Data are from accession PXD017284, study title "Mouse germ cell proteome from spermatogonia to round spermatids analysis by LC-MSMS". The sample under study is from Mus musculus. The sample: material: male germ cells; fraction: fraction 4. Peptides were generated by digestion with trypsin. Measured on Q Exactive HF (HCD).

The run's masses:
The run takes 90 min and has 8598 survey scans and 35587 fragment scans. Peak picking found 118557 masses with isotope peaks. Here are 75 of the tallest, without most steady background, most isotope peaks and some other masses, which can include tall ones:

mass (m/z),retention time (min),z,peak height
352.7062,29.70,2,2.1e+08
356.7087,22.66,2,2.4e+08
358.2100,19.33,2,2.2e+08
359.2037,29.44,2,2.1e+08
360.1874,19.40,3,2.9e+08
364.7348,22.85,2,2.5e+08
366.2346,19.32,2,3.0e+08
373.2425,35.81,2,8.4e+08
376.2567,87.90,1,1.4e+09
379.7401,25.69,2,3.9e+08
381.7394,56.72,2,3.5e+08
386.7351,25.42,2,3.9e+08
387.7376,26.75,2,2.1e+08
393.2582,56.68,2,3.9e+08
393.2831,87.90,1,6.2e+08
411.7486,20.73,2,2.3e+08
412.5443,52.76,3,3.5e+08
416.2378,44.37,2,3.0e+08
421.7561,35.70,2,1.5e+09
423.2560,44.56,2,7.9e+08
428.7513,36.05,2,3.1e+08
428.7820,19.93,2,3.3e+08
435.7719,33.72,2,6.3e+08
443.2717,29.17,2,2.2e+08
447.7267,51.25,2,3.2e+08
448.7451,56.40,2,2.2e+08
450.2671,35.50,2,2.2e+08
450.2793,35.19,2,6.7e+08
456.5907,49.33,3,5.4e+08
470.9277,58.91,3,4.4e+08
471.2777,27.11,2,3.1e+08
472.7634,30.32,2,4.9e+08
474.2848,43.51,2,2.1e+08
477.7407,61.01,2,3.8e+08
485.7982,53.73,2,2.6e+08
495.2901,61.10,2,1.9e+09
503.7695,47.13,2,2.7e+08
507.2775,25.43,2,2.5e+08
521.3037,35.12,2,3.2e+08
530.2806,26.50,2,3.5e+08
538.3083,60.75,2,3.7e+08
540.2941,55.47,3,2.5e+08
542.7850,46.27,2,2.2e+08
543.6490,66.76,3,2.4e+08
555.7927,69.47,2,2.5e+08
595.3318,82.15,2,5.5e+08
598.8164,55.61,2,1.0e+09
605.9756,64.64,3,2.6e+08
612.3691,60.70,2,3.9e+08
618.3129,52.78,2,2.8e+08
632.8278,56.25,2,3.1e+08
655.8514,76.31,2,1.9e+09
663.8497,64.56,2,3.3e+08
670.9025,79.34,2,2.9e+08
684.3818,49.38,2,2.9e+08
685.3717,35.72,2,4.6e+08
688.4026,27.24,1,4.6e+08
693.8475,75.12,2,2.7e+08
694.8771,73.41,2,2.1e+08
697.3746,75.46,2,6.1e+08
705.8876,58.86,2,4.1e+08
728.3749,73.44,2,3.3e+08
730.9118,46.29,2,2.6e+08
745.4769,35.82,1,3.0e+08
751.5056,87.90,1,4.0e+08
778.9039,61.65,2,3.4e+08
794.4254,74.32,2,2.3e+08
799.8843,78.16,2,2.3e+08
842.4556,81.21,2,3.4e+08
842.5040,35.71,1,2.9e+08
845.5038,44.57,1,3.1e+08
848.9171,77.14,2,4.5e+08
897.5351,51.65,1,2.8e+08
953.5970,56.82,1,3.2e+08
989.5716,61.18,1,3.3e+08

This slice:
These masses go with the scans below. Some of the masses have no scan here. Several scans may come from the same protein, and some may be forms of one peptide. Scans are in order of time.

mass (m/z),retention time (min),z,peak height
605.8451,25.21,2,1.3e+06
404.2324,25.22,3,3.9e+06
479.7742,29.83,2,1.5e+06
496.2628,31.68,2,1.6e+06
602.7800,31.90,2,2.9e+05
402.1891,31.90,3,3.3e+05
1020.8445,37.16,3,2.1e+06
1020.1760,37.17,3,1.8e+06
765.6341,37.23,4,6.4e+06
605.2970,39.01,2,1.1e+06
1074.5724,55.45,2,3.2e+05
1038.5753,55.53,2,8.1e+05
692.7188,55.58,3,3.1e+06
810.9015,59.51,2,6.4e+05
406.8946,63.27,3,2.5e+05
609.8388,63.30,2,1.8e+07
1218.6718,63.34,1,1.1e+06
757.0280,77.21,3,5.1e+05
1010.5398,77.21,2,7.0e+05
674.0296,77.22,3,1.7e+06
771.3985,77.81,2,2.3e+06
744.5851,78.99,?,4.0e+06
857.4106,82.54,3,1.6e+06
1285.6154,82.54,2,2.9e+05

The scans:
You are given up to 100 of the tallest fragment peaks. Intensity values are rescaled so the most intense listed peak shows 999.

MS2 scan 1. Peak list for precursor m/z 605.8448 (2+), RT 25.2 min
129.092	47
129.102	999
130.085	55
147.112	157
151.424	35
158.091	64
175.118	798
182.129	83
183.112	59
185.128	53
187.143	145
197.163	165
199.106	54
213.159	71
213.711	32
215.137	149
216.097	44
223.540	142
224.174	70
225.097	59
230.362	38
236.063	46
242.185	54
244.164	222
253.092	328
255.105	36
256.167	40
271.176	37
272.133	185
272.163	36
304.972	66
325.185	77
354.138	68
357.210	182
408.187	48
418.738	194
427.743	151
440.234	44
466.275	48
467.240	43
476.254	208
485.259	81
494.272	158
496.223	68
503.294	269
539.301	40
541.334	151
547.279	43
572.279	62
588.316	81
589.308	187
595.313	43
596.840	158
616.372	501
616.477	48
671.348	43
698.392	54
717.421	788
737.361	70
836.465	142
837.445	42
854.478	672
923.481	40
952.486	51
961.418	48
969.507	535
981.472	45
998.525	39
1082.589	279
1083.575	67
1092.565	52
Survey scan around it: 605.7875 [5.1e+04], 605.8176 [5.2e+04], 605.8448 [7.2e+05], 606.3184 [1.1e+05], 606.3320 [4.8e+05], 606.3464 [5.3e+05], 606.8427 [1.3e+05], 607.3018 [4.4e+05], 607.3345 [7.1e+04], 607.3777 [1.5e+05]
Peak assignments: y1 (175.118) | y4 (503.294) | y5 (616.372) | y6 (717.421) | y7 (854.478) | y7++ (427.743) | y8 (969.507) | y8++ (485.259) | y9 (1082.589) | b2 (242.185) | b3 (357.210) | b4 (494.272) | b5 (595.313) | b8 (923.481) | y1-NH3 (158.091) | y2-NH3 (271.176) | y7-H2O (836.465) | y7-NH3 (837.445) | y7-H2O++ (418.738) | y8-NH3 (952.486) | b2-H2O (224.174) | b4-H2O (476.254) | a4 (466.275) | parent-H2O++ (596.840) | int. TL-CO (187.143) | int. TL (215.137) | int. SQ (216.097) | int. DH-CO (225.097) | int. DH (253.092) | int. DHT (354.138)
First choice: KLDHTLSQIR
P(correct): 99%

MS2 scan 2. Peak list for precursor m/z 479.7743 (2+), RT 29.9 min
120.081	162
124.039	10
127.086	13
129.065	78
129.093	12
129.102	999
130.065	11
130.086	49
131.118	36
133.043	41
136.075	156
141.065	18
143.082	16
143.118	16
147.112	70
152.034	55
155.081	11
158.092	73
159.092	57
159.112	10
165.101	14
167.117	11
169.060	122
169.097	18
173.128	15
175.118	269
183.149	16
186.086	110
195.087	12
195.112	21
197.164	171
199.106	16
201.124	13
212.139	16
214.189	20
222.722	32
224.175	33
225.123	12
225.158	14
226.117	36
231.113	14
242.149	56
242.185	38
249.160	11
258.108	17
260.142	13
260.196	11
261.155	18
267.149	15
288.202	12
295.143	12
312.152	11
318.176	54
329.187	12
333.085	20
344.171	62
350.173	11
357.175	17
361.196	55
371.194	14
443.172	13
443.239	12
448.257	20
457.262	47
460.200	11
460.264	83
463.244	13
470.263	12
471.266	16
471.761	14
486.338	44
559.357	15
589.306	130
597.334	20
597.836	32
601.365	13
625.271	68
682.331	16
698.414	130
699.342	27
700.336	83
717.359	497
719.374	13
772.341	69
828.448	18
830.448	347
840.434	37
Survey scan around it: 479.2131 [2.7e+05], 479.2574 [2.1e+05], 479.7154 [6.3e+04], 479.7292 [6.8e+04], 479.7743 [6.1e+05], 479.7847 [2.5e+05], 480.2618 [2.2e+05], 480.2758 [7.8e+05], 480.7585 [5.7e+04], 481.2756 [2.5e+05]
Peak assignments: y1 (175.118) | y2 (361.196) | y3 (460.264) | y4 (589.306) | y5 (717.359) | y6 (830.448) | b2 (242.185) | y1-NH3 (158.092) | y2-NH3 (344.171) | y3-NH3 (443.239) | y5-NH3 (700.336) | b2-H2O (224.175) | b2-NH3 (225.158) | a2 (214.189) | parent-NH3++ (471.266) | int. QEV (357.175) | int. IQE (371.194) | imm(W) (159.092)
First choice: KIQEVWR
P(correct): 99%

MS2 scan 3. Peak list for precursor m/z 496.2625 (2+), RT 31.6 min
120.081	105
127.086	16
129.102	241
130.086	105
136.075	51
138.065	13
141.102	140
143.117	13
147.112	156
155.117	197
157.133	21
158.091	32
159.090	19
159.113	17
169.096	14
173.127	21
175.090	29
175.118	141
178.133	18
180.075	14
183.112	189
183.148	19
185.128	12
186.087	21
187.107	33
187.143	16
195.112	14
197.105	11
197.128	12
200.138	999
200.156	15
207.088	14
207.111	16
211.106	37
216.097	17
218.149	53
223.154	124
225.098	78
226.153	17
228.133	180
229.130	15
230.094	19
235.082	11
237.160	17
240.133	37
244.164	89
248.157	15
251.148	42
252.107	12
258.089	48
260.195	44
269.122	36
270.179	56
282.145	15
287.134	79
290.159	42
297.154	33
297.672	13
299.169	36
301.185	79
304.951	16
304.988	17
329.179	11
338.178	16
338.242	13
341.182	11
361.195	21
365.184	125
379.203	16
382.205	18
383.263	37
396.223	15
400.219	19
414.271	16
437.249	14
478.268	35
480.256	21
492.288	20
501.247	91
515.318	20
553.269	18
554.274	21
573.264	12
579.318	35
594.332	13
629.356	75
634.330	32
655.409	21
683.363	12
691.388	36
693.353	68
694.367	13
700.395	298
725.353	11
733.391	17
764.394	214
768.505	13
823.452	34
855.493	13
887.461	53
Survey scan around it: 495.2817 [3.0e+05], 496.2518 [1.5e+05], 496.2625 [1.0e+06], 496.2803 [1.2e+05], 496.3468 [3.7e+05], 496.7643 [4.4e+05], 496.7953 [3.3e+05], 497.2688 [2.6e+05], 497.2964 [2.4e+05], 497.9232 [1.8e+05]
Peak assignments: y1 (147.112) | y2 (218.149) | y3 (365.184) | y4 (478.268) | y5 (579.318) | y5++ (290.159) | y6 (693.353) | y7 (764.394) | b2 (228.133) | b3 (299.169) | y1-H2O (129.102) | y1-NH3 (130.086) | y3-CH4SO (301.185) | y4-CH4SO (414.271) | y5-CH4SO (515.318) | y6-CH4SO (629.356) | y6-H2O++ (338.178) | y7-CH4SO (700.395) | b2-NH3 (211.106) | b3-NH3 (282.145) | a2 (200.138) | int. ANT-H2O (269.122) | int. ANT (287.134) | int. NTL (329.179) | int. IANT (400.219)
First choice: NIANTLM[Oxidation]AK
P(correct): 99%

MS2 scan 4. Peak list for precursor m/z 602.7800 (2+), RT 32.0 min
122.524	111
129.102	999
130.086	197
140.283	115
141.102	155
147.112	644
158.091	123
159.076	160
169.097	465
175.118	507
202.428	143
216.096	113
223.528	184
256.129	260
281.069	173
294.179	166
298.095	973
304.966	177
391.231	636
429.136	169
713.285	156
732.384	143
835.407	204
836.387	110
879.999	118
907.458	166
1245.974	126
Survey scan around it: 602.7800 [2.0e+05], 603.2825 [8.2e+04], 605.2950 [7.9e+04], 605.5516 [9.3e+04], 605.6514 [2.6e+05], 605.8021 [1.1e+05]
Peak assignments: y1 (147.112) | y2 (294.179) | y3 (391.231) | y8 (907.458) | b2 (298.095) | b3 (429.136) | b6 (713.285) | y1-H2O (129.102) | y1-NH3 (130.086)
First choice: C[Carbamidomethyl]HMVNATPFK
P(correct): 99%

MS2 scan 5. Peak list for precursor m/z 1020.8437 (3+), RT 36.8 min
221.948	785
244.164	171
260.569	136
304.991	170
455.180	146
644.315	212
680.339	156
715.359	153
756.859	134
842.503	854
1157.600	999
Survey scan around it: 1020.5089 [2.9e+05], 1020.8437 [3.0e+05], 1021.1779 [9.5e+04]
Peak assignments: y2 (244.164) | y13 (1157.600) | b13++ (644.315) | b15++ (715.359) | b16-H2O++ (756.859)
First choice: EGSRPSHHGVTAAAATASAAAPASASTASGALPK picked at isotope +2
P(correct): 60%

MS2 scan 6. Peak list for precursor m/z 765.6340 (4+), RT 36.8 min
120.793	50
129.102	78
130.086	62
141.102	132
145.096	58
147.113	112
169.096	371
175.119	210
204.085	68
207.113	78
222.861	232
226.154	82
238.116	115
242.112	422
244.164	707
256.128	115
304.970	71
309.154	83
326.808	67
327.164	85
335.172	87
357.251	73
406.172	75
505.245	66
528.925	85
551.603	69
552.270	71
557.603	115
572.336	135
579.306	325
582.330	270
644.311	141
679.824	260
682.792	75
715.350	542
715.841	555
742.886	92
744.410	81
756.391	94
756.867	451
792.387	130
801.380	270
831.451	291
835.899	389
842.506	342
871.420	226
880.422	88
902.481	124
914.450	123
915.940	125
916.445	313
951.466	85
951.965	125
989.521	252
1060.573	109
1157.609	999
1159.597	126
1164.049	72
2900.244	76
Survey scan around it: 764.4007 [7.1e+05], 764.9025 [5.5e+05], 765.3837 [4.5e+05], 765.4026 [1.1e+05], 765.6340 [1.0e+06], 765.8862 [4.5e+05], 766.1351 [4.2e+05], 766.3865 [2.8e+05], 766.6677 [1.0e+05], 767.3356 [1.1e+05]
Peak assignments: y1 (147.113) | y2 (244.164) | y3 (357.251) | y6 (572.336) | y8 (744.410) | y9 (831.451) | y10 (902.481) | y11 (989.521) | y12 (1060.573) | y13 (1157.609) | y13++ (579.306) | b13++ (644.311) | b14++ (679.824) | b15++ (715.350) | b17++ (801.380) | b19++ (880.422) | b20++ (915.940) | b21++ (951.466) | y1-H2O (129.102) | y1-NH3 (130.086) | y2-H2O (226.154) | y18-NH3++ (756.391) | b16-H2O++ (756.867) | b17-H2O++ (792.387) | b18-H2O++ (835.899) | b19-H2O++ (871.420) | int. AP-CO (141.102) | int. AP (169.096) | int. PAS-H2O (238.116) | int. PAS (256.128) | int. APAS (327.164) | b20++ 13C (916.445) | b21++ 13C (951.965)
First choice: EGSRPSHHGVTAAAATASAAAPASASTASGALPK picked at isotope +1
P(correct): 90%

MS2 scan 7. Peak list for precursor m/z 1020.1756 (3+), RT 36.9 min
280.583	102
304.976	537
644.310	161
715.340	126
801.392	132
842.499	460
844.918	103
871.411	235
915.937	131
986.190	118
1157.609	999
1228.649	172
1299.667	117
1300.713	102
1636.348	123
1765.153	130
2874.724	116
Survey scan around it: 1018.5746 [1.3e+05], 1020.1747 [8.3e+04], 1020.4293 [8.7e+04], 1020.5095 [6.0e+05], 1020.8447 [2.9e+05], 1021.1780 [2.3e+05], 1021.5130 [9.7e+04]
Peak assignments: y13 (1157.609) | y14 (1228.649) | y15 (1299.667) | b13++ (644.310) | b15++ (715.340) | b17++ (801.392) | b18++ (844.918) | b20++ (915.937) | b19-H2O++ (871.411)
First choice: EGSRPSHHGVTAAAATASAAAPASASTASGALPK
P(correct): 60%

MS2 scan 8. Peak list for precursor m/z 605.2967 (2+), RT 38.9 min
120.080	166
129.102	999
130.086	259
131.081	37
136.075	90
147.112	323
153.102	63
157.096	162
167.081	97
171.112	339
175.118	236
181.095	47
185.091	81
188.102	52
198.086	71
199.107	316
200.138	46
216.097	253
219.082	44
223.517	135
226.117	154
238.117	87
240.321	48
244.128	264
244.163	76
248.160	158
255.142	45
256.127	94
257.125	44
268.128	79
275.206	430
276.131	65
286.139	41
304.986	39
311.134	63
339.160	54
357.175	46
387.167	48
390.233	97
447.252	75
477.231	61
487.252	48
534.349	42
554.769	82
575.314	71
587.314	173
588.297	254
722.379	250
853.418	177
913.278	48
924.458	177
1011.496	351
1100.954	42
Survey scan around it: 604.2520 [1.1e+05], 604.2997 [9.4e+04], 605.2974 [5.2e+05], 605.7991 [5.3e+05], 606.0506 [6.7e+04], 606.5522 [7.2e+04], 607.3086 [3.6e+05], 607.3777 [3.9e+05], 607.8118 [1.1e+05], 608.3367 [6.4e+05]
Peak assignments: y1 (147.112) | y2 (248.160) | y4 (447.252) | y5 (575.314) | y6 (722.379) | y7 (853.418) | y8 (924.458) | y9 (1011.496) | y10++ (554.769) | b2 (199.107) | b3 (286.139) | b4 (357.175) | y1-H2O (129.102) | y1-NH3 (130.086) | b2-H2O (181.095) | b3-H2O (268.128) | b4-H2O (339.160) | a2 (171.112) | int. PSA-H2O (238.117) | int. PSA (256.127) | int. PSAM (387.167) | imm(F) (120.080)
First choice: TPSAMFQQATK
P(correct): 99%

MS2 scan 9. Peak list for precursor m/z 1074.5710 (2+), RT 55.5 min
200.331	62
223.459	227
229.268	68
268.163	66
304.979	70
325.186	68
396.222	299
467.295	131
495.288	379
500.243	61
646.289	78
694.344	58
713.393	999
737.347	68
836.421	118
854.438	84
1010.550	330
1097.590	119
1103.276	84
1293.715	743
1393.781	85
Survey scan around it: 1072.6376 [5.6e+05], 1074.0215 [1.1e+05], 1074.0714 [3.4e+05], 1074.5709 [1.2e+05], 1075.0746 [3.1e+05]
Peak assignments: y6 (713.393) | y9 (1010.550) | y10 (1097.590) | y12 (1293.715) | b9 (854.438) | y4-NH3 (500.243) | b8-H2O (737.347) | b9-H2O (836.421) | int. PGL (268.163) | int. QVP (325.186) | int. PGLQ (396.222) | int. PGLQV (495.288)
First choice: NSGTPGLQVPVSPTVPVQNQK picked at isotope +1
P(correct): 60%

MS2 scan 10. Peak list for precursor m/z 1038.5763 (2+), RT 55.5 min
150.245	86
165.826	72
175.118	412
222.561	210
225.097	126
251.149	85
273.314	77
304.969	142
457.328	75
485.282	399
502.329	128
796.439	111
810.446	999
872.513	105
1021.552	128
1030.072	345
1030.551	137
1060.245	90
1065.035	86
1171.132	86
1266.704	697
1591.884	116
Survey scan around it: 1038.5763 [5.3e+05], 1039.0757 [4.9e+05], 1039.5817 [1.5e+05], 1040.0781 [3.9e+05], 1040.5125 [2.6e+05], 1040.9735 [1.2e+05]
Peak assignments: y1 (175.118) | y4 (502.329) | y8 (872.513) | y11 (1266.704) | y14 (1591.884) | y14++ (796.439) | b5 (485.282) | b8 (810.446) | parent-NH3++ (1030.072)
First choice: SALGRPLDKHEGALETLLR
P(correct): 90%

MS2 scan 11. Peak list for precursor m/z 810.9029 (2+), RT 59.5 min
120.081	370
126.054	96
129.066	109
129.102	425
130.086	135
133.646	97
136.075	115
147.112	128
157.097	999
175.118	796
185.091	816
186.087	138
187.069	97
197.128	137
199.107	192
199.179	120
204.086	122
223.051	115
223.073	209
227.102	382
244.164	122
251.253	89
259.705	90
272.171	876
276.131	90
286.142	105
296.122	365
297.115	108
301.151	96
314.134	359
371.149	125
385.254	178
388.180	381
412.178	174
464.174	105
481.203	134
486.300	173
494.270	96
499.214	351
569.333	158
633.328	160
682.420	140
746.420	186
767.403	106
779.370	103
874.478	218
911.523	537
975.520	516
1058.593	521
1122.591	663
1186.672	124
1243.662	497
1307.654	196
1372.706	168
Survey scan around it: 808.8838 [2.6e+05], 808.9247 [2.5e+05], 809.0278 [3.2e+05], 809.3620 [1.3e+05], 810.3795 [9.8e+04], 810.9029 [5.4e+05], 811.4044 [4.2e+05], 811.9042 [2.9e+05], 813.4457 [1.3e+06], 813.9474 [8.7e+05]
Peak assignments: y1 (175.118) | y2 (272.171) | y3 (385.254) | y4 (486.300) | y5 (633.328) | y6 (746.420) | y7 (874.478) | y8 (975.520) | y9 (1122.591) | y11 (1307.654) | b2 (185.091) | b3 (314.134) | b4 (371.149) | b5 (499.214) | y6-CH4SO (682.420) | y8-CH4SO (911.523) | y9-CH4SO (1058.593) | b3-H2O (296.122) | b5-H2O (481.203) | a2 (157.097) | a3 (286.142) | int. GQ (186.087) | int. EG (187.069) | int. PE-CO (199.107) | int. PE (227.102) | int. QF (276.131) | int. PEGQ (412.178) | imm(F) (120.081)
First choice: SPEGQFTQLM[Oxidation]TLPR
P(correct): 99%

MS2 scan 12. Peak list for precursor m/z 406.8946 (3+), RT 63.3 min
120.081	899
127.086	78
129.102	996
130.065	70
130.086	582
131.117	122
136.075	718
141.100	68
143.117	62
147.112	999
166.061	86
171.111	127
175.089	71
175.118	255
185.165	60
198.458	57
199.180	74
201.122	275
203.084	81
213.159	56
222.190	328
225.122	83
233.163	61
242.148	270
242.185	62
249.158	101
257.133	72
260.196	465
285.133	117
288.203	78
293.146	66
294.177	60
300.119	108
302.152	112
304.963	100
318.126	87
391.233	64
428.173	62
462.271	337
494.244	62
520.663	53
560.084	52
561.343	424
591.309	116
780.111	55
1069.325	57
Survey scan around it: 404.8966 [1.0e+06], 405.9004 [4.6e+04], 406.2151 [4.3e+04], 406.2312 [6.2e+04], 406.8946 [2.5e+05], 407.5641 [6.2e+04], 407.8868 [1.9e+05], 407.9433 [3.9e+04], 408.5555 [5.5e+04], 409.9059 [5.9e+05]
Peak assignments: y1 (147.112) | y2 (260.196) | y3 (391.233) | y4 (462.271) | y5 (561.343) | b2 (242.148) | y1-H2O (129.102) | y1-NH3 (130.086) | y2-H2O (242.185) | b2-NH3 (225.122) | int. TDT-H2O (300.119) | int. VAM (302.152) | int. TDT (318.126)
First choice: IQTDTVVAMLK
P(correct): 99%

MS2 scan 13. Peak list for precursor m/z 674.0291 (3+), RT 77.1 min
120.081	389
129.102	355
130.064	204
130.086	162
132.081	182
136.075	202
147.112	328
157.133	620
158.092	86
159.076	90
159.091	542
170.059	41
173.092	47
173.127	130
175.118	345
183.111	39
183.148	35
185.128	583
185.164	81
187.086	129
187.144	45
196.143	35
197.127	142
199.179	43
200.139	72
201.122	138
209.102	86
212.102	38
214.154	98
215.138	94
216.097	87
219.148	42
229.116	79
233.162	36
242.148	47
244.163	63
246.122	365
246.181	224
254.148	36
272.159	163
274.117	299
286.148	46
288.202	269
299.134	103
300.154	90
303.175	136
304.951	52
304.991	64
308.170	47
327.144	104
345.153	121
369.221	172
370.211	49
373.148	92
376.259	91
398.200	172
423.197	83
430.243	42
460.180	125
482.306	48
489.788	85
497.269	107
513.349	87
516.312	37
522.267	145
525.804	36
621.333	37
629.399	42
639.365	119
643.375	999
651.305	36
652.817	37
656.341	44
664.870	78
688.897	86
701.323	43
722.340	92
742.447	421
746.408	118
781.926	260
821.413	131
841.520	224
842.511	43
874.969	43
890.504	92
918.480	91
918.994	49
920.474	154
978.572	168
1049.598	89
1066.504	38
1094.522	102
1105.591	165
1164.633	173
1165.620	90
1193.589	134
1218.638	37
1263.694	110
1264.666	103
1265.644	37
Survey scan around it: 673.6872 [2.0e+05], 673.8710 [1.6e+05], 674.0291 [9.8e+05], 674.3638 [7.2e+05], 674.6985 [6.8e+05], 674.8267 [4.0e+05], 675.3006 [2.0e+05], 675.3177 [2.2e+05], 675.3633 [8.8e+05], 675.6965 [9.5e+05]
Peak assignments: y1 (147.112) | y2 (246.181) | y3++ (173.127) | y7 (643.375) | y8 (742.447) | y9 (841.520) | y10 (978.572) | y10++ (489.788) | y11 (1049.598) | y12 (1164.633) | y13 (1263.694) | y14++ (688.897) | y15++ (746.408) | y16++ (781.926) | y17++ (874.969) | y18++ (918.480) | b2 (185.128) | b3 (272.159) | y1-H2O (129.102) | y1-NH3 (130.086) | b3-H2O (254.148) | a2 (157.133) | a3 (244.163) | int. AS (159.076) | int. VP (197.127) | int. DI-CO (201.122) | int. AH (209.102) | int. DI (229.116) | int. SW-CO (246.122) | int. SW (274.117) | int. PGSG (299.134) | int. ADI (300.154) | int. AHV (308.170) | int. ASW-H2O (327.144) | int. ASW (345.153) | int. WAD (373.148) | int. PGSGV (398.200) | int. VN[Deamidated]AH (423.197) | int. SWAD (460.180) | int. PGSGVV (497.269) | imm(W) (159.091)
First choice: IASWADIVN[Deamidated]AHVVPGSGVVK
P(correct): 98%

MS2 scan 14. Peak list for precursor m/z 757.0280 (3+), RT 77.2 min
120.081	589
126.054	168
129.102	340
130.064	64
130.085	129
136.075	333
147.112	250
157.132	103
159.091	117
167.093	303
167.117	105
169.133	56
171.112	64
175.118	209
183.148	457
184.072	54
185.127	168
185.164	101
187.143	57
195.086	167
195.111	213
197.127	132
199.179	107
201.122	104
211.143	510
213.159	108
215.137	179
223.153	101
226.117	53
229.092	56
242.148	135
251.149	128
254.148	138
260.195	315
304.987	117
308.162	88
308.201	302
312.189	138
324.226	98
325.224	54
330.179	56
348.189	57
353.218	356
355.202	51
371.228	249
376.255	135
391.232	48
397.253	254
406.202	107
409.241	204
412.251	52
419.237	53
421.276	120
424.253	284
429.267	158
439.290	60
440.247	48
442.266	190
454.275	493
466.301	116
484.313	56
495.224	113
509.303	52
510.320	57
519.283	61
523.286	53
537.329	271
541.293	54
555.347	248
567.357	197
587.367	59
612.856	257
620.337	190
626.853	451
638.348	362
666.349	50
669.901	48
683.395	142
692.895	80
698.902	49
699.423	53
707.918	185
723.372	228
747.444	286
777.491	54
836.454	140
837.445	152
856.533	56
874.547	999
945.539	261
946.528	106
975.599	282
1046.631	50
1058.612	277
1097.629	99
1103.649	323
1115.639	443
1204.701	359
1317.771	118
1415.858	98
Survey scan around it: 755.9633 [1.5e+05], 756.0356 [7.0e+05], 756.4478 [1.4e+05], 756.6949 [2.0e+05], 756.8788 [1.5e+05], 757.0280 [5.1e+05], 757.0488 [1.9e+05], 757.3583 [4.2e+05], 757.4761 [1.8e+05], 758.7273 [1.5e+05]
Peak assignments: y1 (175.118) | y4 (406.202) | y5 (519.283) | y6 (666.349) | y7 (723.372) | y8 (836.454) | b3 (242.148) | imm(F) (120.081)
First choice: AAVGMAEEHC[Carbamidomethyl]EFVIGFISGSR picked at isotope +2
P(correct): 80%

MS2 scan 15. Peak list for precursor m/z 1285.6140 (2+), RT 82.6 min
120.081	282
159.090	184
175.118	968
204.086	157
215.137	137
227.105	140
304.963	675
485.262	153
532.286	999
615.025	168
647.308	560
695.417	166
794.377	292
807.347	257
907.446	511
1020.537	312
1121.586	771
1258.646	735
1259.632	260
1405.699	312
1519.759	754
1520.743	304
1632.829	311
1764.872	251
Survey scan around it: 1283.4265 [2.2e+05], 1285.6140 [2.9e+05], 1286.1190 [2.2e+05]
Peak assignments: y1 (175.118) | y4 (532.286) | y5 (647.308) | y6 (794.377) | y7 (907.446) | y8 (1020.537) | y9 (1121.586) | y10 (1258.646) | y11 (1405.699) | y12 (1519.759) | y13 (1632.829) | b7 (807.347) | int. TI (215.137) | imm(F) (120.081)
First choice: FSDSLQEMINFHTILFDQTQR
P(correct): 99%

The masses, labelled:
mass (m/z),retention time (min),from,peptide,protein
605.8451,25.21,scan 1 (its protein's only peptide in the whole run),KLDHTLSQIR,Npat (rests on one peptide)
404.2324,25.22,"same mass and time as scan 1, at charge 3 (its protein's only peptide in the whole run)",KLDHTLSQIR,Npat (rests on one peptide)
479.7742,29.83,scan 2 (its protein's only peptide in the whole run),KIQEVWR,Pdpk1 (rests on one peptide)
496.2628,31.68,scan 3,NIANTLM[Oxidation]AK,Prpf6
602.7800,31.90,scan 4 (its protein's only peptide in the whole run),C[Carbamidomethyl]HMVNATPFK,Isg20l2 (rests on one peptide)
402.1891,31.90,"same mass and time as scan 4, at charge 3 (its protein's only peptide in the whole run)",C[Carbamidomethyl]HMVNATPFK,Isg20l2 (rests on one peptide)
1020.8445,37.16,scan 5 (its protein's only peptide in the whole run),EGSRPSHHGVTAAAATASAAAPASASTASGALPK picked at isotope +2 (uncertain),"a variant or close relative of Uncharacterized protein (Q8BZY1), if the peptide is right (rests on one peptide)"
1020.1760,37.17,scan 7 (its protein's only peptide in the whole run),EGSRPSHHGVTAAAATASAAAPASASTASGALPK (uncertain),"a variant or close relative of Uncharacterized protein (Q8BZY1), if the peptide is right (rests on one peptide)"
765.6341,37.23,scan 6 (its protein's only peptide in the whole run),EGSRPSHHGVTAAAATASAAAPASASTASGALPK picked at isotope +1,a variant or close relative of Uncharacterized protein (Q8BZY1) (rests on one peptide)
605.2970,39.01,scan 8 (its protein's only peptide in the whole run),TPSAMFQQATK,Kmt2a (rests on one peptide)
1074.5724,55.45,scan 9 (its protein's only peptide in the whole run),NSGTPGLQVPVSPTVPVQNQK picked at isotope +1 (uncertain),"Kmt2a, if the peptide is right (rests on one peptide)"
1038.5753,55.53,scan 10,SALGRPLDKHEGALETLLR,Pdcd6ip
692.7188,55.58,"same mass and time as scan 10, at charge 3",SALGRPLDKHEGALETLLR,Pdcd6ip
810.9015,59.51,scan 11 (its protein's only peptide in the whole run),SPEGQFTQLM[Oxidation]TLPR,Tamm41 (rests on one peptide)
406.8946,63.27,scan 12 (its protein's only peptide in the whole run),IQTDTVVAMLK,Hmbs (rests on one peptide)
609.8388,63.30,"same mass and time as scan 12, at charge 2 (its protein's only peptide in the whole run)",IQTDTVVAMLK,Hmbs (rests on one peptide)
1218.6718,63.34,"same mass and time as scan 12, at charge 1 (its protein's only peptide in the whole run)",IQTDTVVAMLK,Hmbs (rests on one peptide)
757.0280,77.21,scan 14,AAVGMAEEHC[Carbamidomethyl]EFVIGFISGSR picked at isotope +2 (uncertain),"Umps, if the peptide is right"
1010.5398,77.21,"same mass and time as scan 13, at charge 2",IASWADIVN[Deamidated]AHVVPGSGVVK,Umps
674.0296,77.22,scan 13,IASWADIVN[Deamidated]AHVVPGSGVVK,Umps
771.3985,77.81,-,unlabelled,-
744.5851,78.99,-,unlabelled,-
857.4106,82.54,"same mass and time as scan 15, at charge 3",FSDSLQEMINFHTILFDQTQR,Acap2
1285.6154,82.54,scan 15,FSDSLQEMINFHTILFDQTQR,Acap2